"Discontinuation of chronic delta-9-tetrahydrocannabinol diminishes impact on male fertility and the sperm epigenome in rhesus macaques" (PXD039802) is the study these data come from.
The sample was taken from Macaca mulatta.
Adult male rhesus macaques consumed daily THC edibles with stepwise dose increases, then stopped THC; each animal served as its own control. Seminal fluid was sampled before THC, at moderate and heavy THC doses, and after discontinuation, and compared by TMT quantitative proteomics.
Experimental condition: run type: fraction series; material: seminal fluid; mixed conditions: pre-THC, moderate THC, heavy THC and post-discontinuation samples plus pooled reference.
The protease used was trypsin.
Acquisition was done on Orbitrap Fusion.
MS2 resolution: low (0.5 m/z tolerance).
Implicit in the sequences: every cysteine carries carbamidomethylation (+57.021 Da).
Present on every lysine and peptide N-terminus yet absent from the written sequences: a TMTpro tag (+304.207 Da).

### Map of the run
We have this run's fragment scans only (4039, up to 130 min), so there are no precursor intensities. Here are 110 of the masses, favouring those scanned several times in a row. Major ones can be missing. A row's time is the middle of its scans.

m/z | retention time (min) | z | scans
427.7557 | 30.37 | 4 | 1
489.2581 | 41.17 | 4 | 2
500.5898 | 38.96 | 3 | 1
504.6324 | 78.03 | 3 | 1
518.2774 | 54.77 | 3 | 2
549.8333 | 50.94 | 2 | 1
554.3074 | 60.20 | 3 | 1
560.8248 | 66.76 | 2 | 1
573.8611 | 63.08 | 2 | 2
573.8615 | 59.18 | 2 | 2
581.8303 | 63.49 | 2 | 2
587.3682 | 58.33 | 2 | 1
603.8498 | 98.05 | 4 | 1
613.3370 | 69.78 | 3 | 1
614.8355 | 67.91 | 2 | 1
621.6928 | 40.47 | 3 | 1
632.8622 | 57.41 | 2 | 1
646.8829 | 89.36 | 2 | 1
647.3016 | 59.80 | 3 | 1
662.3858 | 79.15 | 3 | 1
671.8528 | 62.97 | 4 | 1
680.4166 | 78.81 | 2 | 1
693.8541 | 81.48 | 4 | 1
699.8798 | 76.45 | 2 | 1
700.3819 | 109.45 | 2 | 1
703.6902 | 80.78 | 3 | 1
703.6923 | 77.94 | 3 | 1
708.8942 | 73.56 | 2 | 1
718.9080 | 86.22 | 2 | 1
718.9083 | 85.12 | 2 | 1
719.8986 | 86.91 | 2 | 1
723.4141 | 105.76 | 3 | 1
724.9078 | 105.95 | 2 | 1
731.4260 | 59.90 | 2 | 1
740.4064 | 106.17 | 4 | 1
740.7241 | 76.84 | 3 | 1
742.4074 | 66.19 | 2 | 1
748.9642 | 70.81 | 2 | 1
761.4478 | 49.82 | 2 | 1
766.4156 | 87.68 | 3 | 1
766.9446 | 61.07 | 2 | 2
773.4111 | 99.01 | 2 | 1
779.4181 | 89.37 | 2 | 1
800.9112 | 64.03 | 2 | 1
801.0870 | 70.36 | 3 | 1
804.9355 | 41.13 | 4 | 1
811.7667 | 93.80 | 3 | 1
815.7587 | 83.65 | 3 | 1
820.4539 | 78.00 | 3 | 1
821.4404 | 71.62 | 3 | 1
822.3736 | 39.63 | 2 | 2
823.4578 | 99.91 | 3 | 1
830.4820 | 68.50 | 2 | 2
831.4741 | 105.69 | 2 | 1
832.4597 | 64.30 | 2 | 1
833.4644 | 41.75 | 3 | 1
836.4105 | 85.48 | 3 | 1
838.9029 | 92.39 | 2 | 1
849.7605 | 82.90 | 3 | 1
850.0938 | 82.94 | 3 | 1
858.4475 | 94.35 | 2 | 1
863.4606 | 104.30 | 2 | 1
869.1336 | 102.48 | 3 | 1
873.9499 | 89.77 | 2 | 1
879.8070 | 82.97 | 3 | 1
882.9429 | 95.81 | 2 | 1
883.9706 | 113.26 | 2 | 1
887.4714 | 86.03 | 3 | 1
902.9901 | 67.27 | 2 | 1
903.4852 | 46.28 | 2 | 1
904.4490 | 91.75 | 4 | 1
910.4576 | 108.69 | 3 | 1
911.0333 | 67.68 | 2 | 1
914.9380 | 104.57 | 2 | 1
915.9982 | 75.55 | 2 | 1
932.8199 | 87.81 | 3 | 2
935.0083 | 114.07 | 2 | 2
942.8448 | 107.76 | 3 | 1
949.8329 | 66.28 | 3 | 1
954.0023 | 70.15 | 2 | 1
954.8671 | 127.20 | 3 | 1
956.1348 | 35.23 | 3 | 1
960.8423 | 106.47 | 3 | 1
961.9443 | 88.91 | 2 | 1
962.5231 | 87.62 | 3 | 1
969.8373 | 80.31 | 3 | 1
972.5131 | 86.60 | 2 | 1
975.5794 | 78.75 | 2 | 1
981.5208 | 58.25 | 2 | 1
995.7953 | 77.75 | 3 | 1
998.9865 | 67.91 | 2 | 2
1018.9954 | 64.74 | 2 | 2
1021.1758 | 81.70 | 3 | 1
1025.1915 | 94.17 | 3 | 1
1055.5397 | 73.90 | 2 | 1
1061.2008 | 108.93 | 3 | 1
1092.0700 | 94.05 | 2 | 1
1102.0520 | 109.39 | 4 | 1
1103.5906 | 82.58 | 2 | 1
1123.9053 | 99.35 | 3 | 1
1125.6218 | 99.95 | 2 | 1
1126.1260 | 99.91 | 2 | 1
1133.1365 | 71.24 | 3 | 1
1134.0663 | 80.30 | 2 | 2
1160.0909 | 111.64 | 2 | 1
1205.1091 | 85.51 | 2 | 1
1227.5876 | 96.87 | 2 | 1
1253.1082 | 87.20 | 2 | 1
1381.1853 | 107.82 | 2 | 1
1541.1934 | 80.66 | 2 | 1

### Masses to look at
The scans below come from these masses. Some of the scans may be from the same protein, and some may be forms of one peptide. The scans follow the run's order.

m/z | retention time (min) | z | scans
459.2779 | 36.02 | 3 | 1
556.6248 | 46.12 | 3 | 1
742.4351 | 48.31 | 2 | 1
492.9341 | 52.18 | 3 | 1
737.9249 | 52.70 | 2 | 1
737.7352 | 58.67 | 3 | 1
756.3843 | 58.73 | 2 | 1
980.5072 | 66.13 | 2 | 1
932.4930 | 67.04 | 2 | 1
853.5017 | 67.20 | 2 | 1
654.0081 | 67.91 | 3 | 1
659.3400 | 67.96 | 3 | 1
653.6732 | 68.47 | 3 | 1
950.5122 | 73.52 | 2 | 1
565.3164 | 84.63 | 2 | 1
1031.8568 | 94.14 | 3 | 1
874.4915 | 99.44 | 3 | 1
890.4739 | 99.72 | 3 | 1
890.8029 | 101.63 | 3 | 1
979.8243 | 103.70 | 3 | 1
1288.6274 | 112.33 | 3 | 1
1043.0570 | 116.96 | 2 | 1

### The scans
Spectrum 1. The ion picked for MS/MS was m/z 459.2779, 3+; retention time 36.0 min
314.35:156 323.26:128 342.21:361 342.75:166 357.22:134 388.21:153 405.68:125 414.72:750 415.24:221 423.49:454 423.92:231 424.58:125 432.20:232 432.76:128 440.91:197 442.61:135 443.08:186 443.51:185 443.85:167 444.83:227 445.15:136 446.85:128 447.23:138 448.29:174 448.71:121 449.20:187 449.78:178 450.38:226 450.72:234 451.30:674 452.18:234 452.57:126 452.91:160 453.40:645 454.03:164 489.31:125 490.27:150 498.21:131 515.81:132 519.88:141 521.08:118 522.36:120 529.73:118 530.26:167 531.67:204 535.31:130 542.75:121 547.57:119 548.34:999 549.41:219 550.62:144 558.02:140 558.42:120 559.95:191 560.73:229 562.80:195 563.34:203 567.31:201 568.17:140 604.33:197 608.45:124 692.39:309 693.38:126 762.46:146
Assignments: y2 at 548.34, b5 2+ at 414.72, y1 at 451.30, prec-H2O 3+ at 453.40, y1 isotope at 452.18, y2 isotope at 549.41, b4 2+ at 357.22, b2 at 489.31
Candidate sequences:
1) ALHSDPK | strong, 85%

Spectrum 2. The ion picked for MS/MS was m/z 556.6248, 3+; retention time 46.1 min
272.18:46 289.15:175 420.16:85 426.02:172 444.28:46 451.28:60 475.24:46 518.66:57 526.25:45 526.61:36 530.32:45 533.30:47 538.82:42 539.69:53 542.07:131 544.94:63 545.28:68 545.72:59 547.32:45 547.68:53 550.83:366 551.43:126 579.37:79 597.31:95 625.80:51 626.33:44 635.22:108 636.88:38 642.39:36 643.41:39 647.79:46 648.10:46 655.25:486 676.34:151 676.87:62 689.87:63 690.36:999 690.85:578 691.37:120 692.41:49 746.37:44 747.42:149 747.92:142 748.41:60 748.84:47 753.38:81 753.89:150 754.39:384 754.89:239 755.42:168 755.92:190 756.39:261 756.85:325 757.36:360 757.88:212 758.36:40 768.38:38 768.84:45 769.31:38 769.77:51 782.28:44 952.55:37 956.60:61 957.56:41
Assignments: b9 2+ at 690.36, prec-H2O 3+ at 550.83, y2 at 289.15, b10 2+ at 747.42, y5 at 635.22, b7 2+ at 597.31, b8 2+ at 625.80, y4 at 475.24, y2-NH3 at 272.18, y6 at 782.28, a3 at 643.41
Candidate sequences:
1) RLPNTFCGENR | very strong, 99%

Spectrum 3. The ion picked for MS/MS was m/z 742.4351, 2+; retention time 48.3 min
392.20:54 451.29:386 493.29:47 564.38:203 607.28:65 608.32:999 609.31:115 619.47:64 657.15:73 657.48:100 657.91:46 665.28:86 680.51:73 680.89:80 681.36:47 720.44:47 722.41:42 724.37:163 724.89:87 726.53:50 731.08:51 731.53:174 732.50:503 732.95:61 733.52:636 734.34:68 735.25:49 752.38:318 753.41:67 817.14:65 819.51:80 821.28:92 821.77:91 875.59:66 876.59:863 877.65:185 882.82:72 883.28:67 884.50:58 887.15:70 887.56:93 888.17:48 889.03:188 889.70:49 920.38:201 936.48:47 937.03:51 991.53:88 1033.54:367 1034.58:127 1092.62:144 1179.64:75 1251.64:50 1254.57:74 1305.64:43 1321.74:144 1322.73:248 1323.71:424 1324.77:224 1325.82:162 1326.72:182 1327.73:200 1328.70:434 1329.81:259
Assignments: b3 at 608.32, y6 at 876.59, prec-H2O 2+ at 733.52, y4 at 732.50, y1 at 451.29, b8 at 1033.54, b5 at 752.38, y2 at 564.38, b7 at 920.38, y6 isotope at 877.65, a5 at 724.37, y8 at 1092.62, b8 isotope at 1034.58, b3 isotope at 609.31, y7 at 991.53, b4 at 665.28, y5 at 819.51, b5 isotope at 753.41, b1 at 392.20, b2 at 493.29
Candidate sequences:
1) STDGSPALK | very strong, 99%

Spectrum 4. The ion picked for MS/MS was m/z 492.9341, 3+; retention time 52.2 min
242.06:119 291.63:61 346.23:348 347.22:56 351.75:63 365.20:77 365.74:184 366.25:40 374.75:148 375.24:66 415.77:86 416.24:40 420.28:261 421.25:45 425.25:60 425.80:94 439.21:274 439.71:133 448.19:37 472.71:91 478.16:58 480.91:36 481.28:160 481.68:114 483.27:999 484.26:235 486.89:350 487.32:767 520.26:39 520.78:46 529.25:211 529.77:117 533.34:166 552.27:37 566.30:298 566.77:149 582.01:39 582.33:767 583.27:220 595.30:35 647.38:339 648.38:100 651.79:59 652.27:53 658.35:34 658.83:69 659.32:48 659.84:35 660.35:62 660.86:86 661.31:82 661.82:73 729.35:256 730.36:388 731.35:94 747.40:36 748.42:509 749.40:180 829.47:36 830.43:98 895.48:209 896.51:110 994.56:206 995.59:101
Assignments: y4 at 483.27, prec-H2O 3+ at 487.32, y5 at 582.33, b4 at 748.42, b4-H2O at 730.36, y3 at 346.23, b3 at 647.38, b7 2+ at 566.30, b5-H2O 2+ at 439.21, b1 at 420.28, y6 at 729.35, y4 isotope at 484.26, y5 isotope at 583.27, y9 2+ at 529.25, b5 at 895.48, b6 at 994.56, b4 isotope at 749.40, b2 at 533.34, b4 2+ at 374.75, b5 isotope at 896.51, b6 isotope at 995.59, b3 isotope at 648.38, y7 at 830.43, b4-H2O isotope at 731.35, y8 2+ at 472.71, y7 2+ at 415.77, y6 2+ at 365.20, y5 2+ at 291.63, b9 2+ at 651.79, b1 isotope at 421.25, y9-H2O 2+ at 520.26, b5 2+ at 448.19
Candidate sequences:
1) DINTFVHGNR | very strong, 99%

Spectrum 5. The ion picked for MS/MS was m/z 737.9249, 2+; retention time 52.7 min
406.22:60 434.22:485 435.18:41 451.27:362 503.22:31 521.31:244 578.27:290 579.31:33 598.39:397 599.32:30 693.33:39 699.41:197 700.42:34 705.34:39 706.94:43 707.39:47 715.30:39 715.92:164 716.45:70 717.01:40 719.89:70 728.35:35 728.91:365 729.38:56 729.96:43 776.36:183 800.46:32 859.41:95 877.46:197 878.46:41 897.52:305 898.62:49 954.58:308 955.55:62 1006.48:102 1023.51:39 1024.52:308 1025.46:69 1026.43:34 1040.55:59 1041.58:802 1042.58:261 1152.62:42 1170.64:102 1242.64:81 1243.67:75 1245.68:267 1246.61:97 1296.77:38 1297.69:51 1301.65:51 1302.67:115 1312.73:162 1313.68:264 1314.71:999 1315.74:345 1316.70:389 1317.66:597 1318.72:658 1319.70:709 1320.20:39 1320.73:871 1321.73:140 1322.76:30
Assignments: y7 at 1041.58, b1 at 434.22, y2 at 598.39, prec-H2O 2+ at 728.91, y1 at 451.27, y6 at 954.58, b7 at 1024.52, y5 at 897.52, b3 at 578.27, y7 isotope at 1042.58, b2 at 521.31, y3 at 699.41, b6 at 877.46, b5 at 776.36, b7-H2O at 1006.48, b6-H2O at 859.41, b7 isotope at 1025.46, y6 isotope at 955.55, a1 at 406.22, y5 isotope at 898.62, b1 isotope at 435.18, b6 isotope at 878.46, y7-H2O at 1023.51, y3 isotope at 700.42, b3 isotope at 579.31, y4 at 800.46, b2-H2O at 503.22, y2 isotope at 599.32
Candidate sequences:
1) ESGPTTFK | very strong, 99%

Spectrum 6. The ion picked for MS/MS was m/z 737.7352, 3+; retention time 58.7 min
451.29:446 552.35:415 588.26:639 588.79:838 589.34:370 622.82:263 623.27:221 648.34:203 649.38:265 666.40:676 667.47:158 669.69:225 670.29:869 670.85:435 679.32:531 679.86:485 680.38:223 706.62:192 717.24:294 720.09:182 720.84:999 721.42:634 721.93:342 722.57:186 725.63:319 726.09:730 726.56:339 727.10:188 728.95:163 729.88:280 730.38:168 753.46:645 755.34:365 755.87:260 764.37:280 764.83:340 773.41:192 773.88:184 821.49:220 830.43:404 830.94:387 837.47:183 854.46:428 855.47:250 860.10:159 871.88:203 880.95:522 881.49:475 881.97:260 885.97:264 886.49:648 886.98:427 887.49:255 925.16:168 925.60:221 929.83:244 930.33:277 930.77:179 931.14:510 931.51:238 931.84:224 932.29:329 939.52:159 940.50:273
Assignments: y3 at 666.40, y4 at 753.46, y9 2+ or b9 2+ at 679.32, b13 2+ at 880.95, y1 at 451.29, y5 or b5 at 854.46, y2 at 552.35, b12 2+ at 830.43, b10 2+ at 729.88, y3-NH3 at 649.38, y13 2+ at 885.97, b8 2+ at 622.82, y3-H2O at 648.34, b11 2+ at 773.41, y5-NH3 or b5-NH3 at 837.47, y3 isotope at 667.47
Candidate sequences:
1) HGIIEECTLTSNTK | very strong, 99%

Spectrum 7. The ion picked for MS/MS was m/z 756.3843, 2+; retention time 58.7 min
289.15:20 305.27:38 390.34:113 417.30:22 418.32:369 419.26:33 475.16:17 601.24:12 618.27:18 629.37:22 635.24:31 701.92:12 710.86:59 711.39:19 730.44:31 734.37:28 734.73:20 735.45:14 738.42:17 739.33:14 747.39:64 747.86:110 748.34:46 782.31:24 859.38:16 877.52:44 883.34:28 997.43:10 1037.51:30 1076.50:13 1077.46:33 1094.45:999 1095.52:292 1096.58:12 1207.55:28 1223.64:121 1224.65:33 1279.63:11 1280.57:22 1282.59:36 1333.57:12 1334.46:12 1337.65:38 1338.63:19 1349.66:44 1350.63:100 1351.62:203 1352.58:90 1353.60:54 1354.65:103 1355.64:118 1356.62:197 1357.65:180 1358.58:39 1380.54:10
Against scan 2, this peptide measures about 156.10 Da lighter. Recurring here: scan 2's y2, y5 and y6.
Assignments: y9 at 1094.45, b1 at 418.32, y9 isotope at 1095.52, b8 at 1223.64, a1 at 390.34, prec-H2O 2+ at 747.39, b5 at 877.52, b9 at 1337.65, b8 isotope at 1224.65, b1 isotope at 419.26, y5 at 635.24, b4 at 730.44, b6 at 1037.51, y7 at 883.34, y6 at 782.31, b3 at 629.37, y2 at 289.15, b9 isotope at 1338.63
Candidate sequences:
1) LPNTFCGENR | very strong, 99%

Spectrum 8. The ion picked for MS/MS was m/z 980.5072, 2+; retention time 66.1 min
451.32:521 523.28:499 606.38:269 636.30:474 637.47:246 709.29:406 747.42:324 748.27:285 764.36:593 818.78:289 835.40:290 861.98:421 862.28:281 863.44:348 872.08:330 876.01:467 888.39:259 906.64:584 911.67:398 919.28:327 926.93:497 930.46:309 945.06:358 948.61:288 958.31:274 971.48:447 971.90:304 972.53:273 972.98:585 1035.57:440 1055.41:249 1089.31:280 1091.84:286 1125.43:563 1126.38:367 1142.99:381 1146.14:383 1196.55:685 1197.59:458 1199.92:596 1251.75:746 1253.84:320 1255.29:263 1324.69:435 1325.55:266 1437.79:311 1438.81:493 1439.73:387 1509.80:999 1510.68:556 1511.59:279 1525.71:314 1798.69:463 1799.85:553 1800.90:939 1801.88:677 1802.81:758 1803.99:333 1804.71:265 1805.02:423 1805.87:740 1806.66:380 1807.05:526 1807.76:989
Assignments: b11 at 1509.80, y9 at 1251.75, b8 at 1196.55, y4 at 764.36, y6 at 906.64, b7 at 1125.43, b11 isotope at 1510.68, y1 at 451.32, b2 at 523.28, b10 at 1438.81, y3 at 636.30, b8 isotope at 1197.59, prec-H2O 2+ at 971.48, y7 at 1035.57, b9 at 1324.69, b3 at 709.29, b10 isotope at 1439.73, b7 isotope at 1126.38, y10 at 1437.79, y5 at 835.40, b9 isotope at 1325.55, y3 isotope at 637.47
Candidate sequences:
1) MSWSEEAAQNAK | very strong, 99%

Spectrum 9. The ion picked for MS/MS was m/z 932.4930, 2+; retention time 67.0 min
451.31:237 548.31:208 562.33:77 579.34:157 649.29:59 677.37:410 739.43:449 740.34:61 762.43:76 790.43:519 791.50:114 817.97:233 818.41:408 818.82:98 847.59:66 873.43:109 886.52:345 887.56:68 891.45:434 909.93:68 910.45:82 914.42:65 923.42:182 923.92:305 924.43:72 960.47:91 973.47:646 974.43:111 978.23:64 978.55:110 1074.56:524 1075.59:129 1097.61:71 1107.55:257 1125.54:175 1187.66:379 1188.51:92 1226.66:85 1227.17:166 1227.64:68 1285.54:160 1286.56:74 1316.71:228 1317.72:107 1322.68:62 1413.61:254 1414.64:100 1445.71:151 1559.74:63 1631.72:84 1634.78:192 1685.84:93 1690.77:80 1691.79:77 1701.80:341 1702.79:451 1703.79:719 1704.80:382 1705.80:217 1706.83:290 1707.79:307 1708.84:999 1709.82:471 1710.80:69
Assignments: y5 at 973.47, y6 at 1074.56, b4 at 790.43, y3 at 739.43, b5 at 891.45, b3 at 677.37, y7 at 1187.66, y4 at 886.52, prec-H2O 2+ at 923.92, b7-H2O at 1107.55, b9 at 1413.61, y1 at 451.31, y8 at 1316.71, b2 at 548.31, b7 at 1125.54, b8 at 1285.54, y2 at 579.34, y9 at 1445.71, y6 isotope at 1075.59, b4 isotope at 791.50, y5 isotope at 974.43, b6 at 978.55, b5-H2O at 873.43, y8 isotope at 1317.72, b9 isotope at 1414.64, y7 isotope at 1188.51, b6-H2O at 960.47, y2-NH3 at 562.33, a4 at 762.43, b8 isotope at 1286.56, a7 at 1097.61, y4 isotope at 887.56, y3 isotope at 740.34, a3 at 649.29
Candidate sequences:
1) NEELTSFCQK | very strong, 99%

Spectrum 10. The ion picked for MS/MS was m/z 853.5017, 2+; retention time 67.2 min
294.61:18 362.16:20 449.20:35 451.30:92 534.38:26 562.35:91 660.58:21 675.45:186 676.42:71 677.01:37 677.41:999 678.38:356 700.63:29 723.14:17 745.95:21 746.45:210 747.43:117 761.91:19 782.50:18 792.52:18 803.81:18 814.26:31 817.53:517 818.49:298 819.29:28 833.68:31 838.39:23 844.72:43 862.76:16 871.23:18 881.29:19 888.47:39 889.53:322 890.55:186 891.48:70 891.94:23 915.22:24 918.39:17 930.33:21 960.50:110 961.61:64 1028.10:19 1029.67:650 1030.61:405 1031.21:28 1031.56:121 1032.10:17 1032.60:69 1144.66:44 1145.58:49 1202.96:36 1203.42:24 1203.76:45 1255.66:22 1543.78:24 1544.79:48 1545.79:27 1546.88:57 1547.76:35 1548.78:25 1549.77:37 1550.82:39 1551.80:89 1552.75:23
Assignments: y3 at 677.41, b8 at 1029.67, b6 at 817.53, b8 isotope at 1030.61, y3 isotope at 678.38, y5 at 889.53, b6 isotope at 818.49, b5 at 746.45, b4 at 675.45, y5 isotope at 890.55, y7 at 1031.56, b5 isotope at 747.43, y6 at 960.50, y1 at 451.30, b3 at 562.35, b4 isotope at 676.42, y6 isotope at 961.61, y8 at 1144.66, prec-H2O 2+ at 844.72, b2 at 449.20, a3 at 534.38, b10 at 1255.66, y4 at 792.52
Candidate sequences:
1) GSIIAAPDPEK | very strong, 99%

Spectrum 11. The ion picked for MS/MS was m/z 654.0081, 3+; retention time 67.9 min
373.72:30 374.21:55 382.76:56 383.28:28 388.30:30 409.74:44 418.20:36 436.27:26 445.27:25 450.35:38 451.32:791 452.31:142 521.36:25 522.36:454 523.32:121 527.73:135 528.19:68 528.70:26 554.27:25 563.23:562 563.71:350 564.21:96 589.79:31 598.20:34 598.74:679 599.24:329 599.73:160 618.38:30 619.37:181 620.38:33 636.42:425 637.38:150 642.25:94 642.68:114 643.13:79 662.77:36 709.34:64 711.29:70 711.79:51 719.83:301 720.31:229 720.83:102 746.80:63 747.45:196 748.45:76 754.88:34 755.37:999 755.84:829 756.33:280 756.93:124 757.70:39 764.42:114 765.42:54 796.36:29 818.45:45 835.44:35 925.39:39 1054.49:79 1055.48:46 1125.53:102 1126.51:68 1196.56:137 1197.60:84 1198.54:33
Same neutral mass as scan 8, in a different charge state, but 2 min later. Shared peaks include scan 8's b3, b7, b8, y1, y3, y4 and y5.
Assignments: b11 2+ at 755.37, y1 at 451.32, b8 2+ at 598.74, b7 2+ at 563.23, y2 at 522.36, y3 at 636.42, b10 2+ at 720.31, y4-NH3 at 747.45, y3-NH3 at 619.37, y3 isotope at 637.38, y1 isotope at 452.31, b8 at 1196.56, b6 2+ at 527.73, y4 at 764.42, b7 at 1125.53, b8 isotope at 1197.60, b6 at 1054.49, y4-NH3 isotope at 748.45, b7 isotope at 1126.51, b3 at 709.34, y4 2+ at 382.76, y4 isotope at 765.42, b6 isotope at 1055.48, y5-NH3 at 818.45, b5 at 925.39, b9 2+ at 662.77, y5 at 835.44, y3-NH3 isotope at 620.38, b8-H2O 2+ at 589.79, y3-H2O at 618.38, b4 at 796.36, b1 at 436.27, b7-H2O 2+ at 554.27
Candidate sequences:
1) MSWSEEAAQNAK | very strong, 99%

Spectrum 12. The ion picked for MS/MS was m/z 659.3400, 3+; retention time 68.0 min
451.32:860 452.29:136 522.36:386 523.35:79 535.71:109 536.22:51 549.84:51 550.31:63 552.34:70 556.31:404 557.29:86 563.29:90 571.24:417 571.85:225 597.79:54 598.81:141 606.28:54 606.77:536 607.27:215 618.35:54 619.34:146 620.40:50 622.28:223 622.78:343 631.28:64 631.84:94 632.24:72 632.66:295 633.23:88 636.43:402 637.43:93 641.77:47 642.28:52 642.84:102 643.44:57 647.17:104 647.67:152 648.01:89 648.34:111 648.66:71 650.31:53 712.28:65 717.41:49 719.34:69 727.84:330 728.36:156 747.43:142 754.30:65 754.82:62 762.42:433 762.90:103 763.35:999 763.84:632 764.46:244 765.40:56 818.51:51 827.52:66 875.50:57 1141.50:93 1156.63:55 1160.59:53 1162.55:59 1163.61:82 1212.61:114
Relative to scan 11, the neutral mass is about 16.00 Da heavier. The peaks in common include that scan's y1, y2, y3 and y4. Shifted by that mass, divided by the ion's charge: scan 11's b6 2+ to 535.71, b7 to 1141.50, b7 2+ to 571.24, b8 to 1212.61, b8 2+ to 606.77.
Assignments: y1 at 451.32, b11 2+ at 763.84, b8 2+ at 606.77, b7 2+ at 571.24, y3 at 636.43, y2 at 522.36, b10 2+ at 727.84, y4 at 764.46, y3-NH3 at 619.34, y4-NH3 at 747.43, b8 at 1212.61, b6 2+ at 535.71, y11 2+ at 762.90, b7 at 1141.50, y3 isotope at 637.43, y2 isotope at 523.35, y4 isotope at 765.40, b8-H2O 2+ at 597.79, y5-NH3 at 818.51, y3-NH3 isotope at 620.40
Candidate sequences:
1) M(+15.99)SWSEEAAQNAK | very strong, 99%

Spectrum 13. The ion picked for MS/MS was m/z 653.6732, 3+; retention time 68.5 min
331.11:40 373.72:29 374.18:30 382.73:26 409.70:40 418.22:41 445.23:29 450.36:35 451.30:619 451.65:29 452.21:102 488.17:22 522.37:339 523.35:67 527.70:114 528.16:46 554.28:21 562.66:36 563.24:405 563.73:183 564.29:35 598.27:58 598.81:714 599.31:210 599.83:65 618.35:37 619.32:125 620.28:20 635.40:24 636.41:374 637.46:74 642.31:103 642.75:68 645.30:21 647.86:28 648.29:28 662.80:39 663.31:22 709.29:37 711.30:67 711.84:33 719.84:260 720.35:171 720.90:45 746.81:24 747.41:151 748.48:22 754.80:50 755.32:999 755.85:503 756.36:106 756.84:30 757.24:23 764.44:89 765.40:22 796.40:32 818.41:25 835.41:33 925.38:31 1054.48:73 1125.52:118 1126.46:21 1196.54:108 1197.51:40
Assignments: none made
Candidate sequences: no confident match

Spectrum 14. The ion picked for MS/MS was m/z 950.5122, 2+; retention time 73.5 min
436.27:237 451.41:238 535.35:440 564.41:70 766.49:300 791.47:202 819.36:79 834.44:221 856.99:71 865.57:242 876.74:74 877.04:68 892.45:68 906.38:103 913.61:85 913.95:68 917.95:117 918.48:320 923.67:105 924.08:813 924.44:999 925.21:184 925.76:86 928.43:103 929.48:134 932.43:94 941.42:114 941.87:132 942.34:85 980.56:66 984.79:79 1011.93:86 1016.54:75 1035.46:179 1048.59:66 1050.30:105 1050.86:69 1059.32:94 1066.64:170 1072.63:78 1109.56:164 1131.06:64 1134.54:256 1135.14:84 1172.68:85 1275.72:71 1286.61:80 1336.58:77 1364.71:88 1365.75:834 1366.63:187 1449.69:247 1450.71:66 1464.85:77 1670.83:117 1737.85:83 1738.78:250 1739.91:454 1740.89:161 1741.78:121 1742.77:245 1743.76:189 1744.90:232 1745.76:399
Assignments: y10 at 1365.75, b2 at 535.35, y4 at 766.49, b8 at 1134.54, b11 at 1449.69, y1 at 451.41, b1 at 436.27, b5 at 834.44, y10 isotope at 1366.63, y7 at 1066.64, prec-H2O 2+ at 941.42, b10 at 1336.58, y11 at 1464.85, y2 at 564.41, b11 isotope at 1450.71, y7-H2O at 1048.59
Candidate sequences:
1) MVPSDQGDMALK | very strong, 99%

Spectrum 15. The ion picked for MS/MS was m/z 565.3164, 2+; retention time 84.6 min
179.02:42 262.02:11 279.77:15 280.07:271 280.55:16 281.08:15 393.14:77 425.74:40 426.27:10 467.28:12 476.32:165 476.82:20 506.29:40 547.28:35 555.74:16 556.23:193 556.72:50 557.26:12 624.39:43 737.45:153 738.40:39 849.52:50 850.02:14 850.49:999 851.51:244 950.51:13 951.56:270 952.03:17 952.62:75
Assignments: b5 at 850.49, y2 at 280.07, b6 at 951.56, b5 isotope at 851.51, prec-H2O 2+ at 556.23, b4 at 737.45, y3 at 393.14, b3 at 624.39, y1 at 179.02, y4 at 506.29, b4 isotope at 738.40
Candidate sequences:
1) GYVLITC | very strong, 98%

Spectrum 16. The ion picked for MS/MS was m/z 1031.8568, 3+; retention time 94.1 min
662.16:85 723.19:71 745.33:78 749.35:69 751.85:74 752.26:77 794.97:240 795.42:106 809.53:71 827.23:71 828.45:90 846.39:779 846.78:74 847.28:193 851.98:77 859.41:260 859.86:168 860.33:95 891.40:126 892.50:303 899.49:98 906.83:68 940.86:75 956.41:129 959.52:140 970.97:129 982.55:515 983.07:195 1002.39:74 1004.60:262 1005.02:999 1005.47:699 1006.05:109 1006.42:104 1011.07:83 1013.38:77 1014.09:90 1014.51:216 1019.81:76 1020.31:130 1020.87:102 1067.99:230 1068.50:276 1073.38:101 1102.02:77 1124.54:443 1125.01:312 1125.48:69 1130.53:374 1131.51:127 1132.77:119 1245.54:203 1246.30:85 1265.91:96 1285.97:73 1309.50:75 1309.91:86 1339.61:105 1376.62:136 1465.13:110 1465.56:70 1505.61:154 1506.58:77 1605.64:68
Assignments: y8 at 846.39, b15 2+ at 982.55, b18 2+ at 1124.54, y11 at 1130.53, b5 at 892.50, b17 2+ at 1068.50, b13 2+ at 859.41, b12 2+ at 794.97, y12 at 1245.54, y14 at 1505.61, y9 at 959.52, y13 at 1376.62, y11 isotope at 1131.51, y10 at 1073.38, y8-H2O at 828.45, b22 2+ at 1309.91, y6 at 662.16, b16 2+ at 1011.07, y14 isotope at 1506.58, y21 2+ at 1102.02, y7 at 749.35
Candidate sequences:
1) RGQFVPVGGTWVEMDGNLPSGEAMVR | strong, 90%

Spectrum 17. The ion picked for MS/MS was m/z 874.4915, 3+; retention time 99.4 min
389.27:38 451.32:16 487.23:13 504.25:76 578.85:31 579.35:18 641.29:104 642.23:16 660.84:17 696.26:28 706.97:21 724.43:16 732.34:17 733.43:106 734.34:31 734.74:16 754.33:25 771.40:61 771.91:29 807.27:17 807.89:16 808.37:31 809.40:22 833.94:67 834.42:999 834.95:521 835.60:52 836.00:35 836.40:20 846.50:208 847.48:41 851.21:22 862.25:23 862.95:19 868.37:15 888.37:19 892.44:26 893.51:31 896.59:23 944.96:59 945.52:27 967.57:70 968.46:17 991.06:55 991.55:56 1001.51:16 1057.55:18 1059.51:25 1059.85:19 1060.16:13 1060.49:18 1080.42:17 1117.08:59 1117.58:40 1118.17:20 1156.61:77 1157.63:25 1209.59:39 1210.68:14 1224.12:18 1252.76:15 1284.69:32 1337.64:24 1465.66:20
Assignments: b5 at 846.50, b4 at 733.43, y5 at 641.29, b8 at 1156.61, y4 at 504.25, y8 at 967.57, b11 2+ at 771.40, y16 2+ at 944.96, b17 2+ at 1117.08, b15 2+ at 991.06, b5 isotope at 847.48, y10 at 1209.59, y3 at 389.27, b9 at 1284.69, b4 isotope at 734.34, y6 at 754.33, b16 2+ at 1059.51, b8 isotope at 1157.63, y11 at 1337.64, b10 2+ at 706.97, y12 at 1465.66, y8 isotope at 968.46, y5 isotope at 642.23, y10 isotope at 1210.68
Candidate sequences:
1) LVTDLPNVQQEIVNIHN(+0.98)TLR | very strong, 98%

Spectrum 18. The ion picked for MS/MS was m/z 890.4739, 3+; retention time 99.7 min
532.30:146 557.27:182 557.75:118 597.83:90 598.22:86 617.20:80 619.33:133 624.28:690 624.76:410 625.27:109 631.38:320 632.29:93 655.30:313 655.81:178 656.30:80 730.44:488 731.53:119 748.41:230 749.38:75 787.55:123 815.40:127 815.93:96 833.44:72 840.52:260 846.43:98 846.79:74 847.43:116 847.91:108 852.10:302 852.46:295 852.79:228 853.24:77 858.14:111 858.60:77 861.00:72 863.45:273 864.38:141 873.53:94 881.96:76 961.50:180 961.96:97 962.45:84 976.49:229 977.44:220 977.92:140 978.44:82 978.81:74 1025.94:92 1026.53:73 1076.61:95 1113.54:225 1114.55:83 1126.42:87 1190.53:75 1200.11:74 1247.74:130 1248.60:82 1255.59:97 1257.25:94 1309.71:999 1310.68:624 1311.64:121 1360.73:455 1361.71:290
Assignments: y11 at 1309.71, b9 2+ at 624.28, y11 isotope at 1310.68, b4 at 730.44, b10 at 1360.73, b3 at 631.38, y11 2+ at 655.30, b20 3+ at 852.10, b10 isotope at 1361.71, y7 at 863.45, y6 at 748.41, y8 at 976.49, y9 at 1113.54, y9 2+ at 557.27, b15 2+ or y17-H2O 2+ at 961.50, y4 or b2 at 532.30, y7 isotope at 864.38, y5 at 619.33, b9 at 1247.74, b5 at 787.55, b4 isotope at 731.53, b13 2+ at 847.43, b7 at 1076.61, b3 isotope at 632.29, b16 2+ at 1025.94, y20 2+ or b18 2+ at 1126.42, y9 isotope at 1114.55, b9 isotope at 1248.60, b8 at 1190.53, y6 isotope at 749.38, b19 2+ at 1200.11
Candidate sequences:
1) NIVVGCENGLPVHLDESIFRP | very strong, 99%

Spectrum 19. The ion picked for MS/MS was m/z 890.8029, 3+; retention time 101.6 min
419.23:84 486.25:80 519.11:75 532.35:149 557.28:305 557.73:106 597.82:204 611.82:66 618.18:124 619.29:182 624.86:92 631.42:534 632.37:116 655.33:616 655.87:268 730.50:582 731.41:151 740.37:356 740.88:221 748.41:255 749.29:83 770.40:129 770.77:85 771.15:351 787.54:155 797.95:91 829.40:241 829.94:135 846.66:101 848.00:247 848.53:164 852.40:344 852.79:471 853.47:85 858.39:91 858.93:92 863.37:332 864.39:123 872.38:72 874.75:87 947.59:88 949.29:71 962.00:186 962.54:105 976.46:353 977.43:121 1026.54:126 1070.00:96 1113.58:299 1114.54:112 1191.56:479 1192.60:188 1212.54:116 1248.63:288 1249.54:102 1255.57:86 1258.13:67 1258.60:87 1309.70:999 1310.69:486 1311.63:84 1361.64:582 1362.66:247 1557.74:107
Against scan 18, this peptide measures about 0.99 Da heavier. Recurring here: that scan's y5, y6, y7, y8, y9, y9 2+, y11 and y11 2+.
Assignments: y11 at 1309.70, y11 2+ at 655.33, b4 at 730.50, b10 at 1361.64, b3 at 631.42, y11 isotope at 1310.69, b8 at 1191.56, b20 3+ at 852.79, y13 2+ at 740.37, y8 at 976.46, y7 at 863.37, y9 2+ at 557.28, y9 at 1113.58, b9 at 1248.63, y6 at 748.41, b13 2+ at 848.00, b10 isotope at 1362.66, y10-H2O 2+ at 597.82, b8 isotope at 1192.60, b15 2+ or y17-H2O 2+ at 962.00, y5 at 619.29, b5 at 787.54, y4 or b2 at 532.35, b12-H2O 2+ or b5-NH3 at 770.40, b16 2+ at 1026.54, y7 isotope at 864.39, y8 isotope at 977.43, y10 at 1212.54, b3 isotope at 632.37, y9 isotope at 1114.54, b12 at 1557.74, b9 isotope at 1249.54, y19 2+ or b17 2+ at 1070.00, b9 2+ at 624.86, y14 2+ at 797.95, b6 at 947.59, y3 or b1 at 419.23, y6 isotope at 749.29
Candidate sequences:
1) NIVVGCEN(+0.98)GLPVHLDESIFRP | very strong, 99%

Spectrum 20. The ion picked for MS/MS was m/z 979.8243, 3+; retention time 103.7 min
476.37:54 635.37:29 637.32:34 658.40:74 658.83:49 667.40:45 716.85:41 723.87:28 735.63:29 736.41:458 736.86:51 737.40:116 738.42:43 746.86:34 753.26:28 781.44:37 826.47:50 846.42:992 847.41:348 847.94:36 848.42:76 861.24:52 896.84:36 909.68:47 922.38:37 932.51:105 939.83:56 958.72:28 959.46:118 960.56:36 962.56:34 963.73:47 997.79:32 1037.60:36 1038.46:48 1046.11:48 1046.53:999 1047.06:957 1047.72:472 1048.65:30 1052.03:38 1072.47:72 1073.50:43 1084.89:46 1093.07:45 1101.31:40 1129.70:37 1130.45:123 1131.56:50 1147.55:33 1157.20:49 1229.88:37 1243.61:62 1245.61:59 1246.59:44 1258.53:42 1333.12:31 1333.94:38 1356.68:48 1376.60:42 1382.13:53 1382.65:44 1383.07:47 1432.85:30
Compared with scan 16, the neutral mass is about 156.10 Da lighter. The peaks in common include scan 16's y8, y9, y11, y12 and y13. Shifted by that mass: that scan's b5 to 736.41 (b4 here).
Assignments: b8 or b17 2+ at 1046.53, y8 at 846.42, b4 at 736.41, y8 isotope at 847.41, y11 at 1130.45, y9 at 959.46, b6 at 932.51, y12 at 1245.61, y4 at 476.37, y11 isotope at 1131.56, y12 isotope at 1246.59, y13 at 1376.60, y9 isotope at 960.56, b3 at 637.32, b9 at 1147.55, b11 at 1432.85
Candidate sequences:
1) GQFVPVGGTWVEMDGNLPSGEAMVR | very strong, 99%

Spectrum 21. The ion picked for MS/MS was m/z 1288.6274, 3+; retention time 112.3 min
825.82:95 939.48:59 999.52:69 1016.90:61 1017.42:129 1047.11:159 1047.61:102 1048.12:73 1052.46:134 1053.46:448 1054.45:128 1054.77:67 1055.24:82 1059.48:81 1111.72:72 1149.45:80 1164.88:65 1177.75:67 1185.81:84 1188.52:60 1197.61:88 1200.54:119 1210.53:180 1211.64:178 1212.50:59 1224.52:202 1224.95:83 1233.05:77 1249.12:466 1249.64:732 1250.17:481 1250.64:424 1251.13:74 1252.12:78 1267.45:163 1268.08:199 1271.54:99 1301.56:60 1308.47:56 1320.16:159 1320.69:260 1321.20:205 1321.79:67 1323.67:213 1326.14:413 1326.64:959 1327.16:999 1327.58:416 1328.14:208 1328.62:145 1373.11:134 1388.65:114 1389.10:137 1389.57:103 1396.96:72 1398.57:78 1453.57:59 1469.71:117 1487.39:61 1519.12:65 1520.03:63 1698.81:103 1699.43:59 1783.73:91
Assignments: none made
Candidate sequences: not identified

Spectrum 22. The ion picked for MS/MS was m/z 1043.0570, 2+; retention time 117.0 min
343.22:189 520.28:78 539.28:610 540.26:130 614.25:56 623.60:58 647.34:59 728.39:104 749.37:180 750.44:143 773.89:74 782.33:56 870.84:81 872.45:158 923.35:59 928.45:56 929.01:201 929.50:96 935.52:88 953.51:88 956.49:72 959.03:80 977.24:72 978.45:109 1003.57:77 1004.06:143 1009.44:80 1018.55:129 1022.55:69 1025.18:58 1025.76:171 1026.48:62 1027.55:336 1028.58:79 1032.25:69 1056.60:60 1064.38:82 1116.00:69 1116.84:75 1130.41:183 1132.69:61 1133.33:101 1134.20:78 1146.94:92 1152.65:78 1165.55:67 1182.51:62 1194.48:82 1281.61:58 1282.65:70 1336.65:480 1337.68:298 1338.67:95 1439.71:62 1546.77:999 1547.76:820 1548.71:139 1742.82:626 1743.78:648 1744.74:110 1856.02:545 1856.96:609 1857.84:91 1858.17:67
Assignments: b11 at 1546.77, b11 isotope at 1547.76, b13 isotope at 1743.78, b13 at 1742.82, y5 at 539.28, b14 isotope at 1856.96, b14 at 1856.02, b9 at 1336.65, b9 isotope at 1337.68, y3 at 343.22, y7 at 749.37, y5 isotope at 540.26, y9 at 1022.55, y13 at 1439.71
Candidate sequences:
1) ELVCAGECLPLPVLPN | moderate, 75%

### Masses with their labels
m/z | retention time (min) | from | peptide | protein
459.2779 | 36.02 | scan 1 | ALHSDPK | SCPEP1
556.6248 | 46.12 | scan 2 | RLPNTFCGENR | CRISP1
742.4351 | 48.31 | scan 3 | STDGSPALK | GSS
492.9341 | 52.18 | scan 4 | DINTFVHGNR | ANG
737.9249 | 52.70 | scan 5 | ESGPTTFK | Ig-like domain-containing protein (G7MWV9)
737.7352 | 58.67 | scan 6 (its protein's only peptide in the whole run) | HGIIEECTLTSNTK | FAS (rests on one peptide)
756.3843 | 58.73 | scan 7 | LPNTFCGENR | CRISP1
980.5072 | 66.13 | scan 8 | MSWSEEAAQNAK | CRISP1
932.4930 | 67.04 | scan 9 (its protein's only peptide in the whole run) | NEELTSFCQK | Beta-defensin (F6QUH0) (rests on one peptide)
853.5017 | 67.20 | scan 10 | GSIIAAPDPEK | MAN2C1
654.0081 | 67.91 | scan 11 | MSWSEEAAQNAK | CRISP1
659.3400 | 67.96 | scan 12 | M(+15.99)SWSEEAAQNAK | CRISP1
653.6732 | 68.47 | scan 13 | not assigned | -
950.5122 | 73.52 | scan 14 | MVPSDQGDMALK | SCPEP1
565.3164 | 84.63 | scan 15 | GYVLITC | RNASE9
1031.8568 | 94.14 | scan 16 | RGQFVPVGGTWVEMDGNLPSGEAMVR | MAN2C1
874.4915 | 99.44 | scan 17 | LVTDLPNVQQEIVNIHN(+0.98)TLR | CRISP1
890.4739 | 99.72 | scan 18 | NIVVGCENGLPVHLDESIFRP | ANG
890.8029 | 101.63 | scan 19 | NIVVGCEN(+0.98)GLPVHLDESIFRP | ANG
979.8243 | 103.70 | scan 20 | GQFVPVGGTWVEMDGNLPSGEAMVR | MAN2C1
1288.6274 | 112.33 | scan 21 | not assigned | -
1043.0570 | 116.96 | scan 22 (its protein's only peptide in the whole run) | ELVCAGECLPLPVLPN (uncertain) | SOSTDC1, if the peptide is right (rests on one peptide)

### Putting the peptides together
- Scans 1 and 14: 2 peptides of Carboxypeptidase (SCPEP1, H9ZBZ0). These scans cover residues 401-407 and 432-443 of its 452 residues.
- Scans 2, 7, 8, 11, 12 and 17: 4 peptides of Cysteine-rich secretory protein 1 (CRISP1, Q9XSD3). These scans cover residues 33-52, 65-76 and 93-103 of its 249 residues.
- Scans 4, 18 and 19: 2 peptides of Angiogenin (ANG, Q8WN63). These scans cover residues 65-74 and 126-146 of its 146 residues.
- Scans 10, 16 and 20: 3 peptides of Alpha-mannosidase 2C1 (MAN2C1, I0FGW0). These scans cover residues 159-169 and 323-348 of its 1040 residues.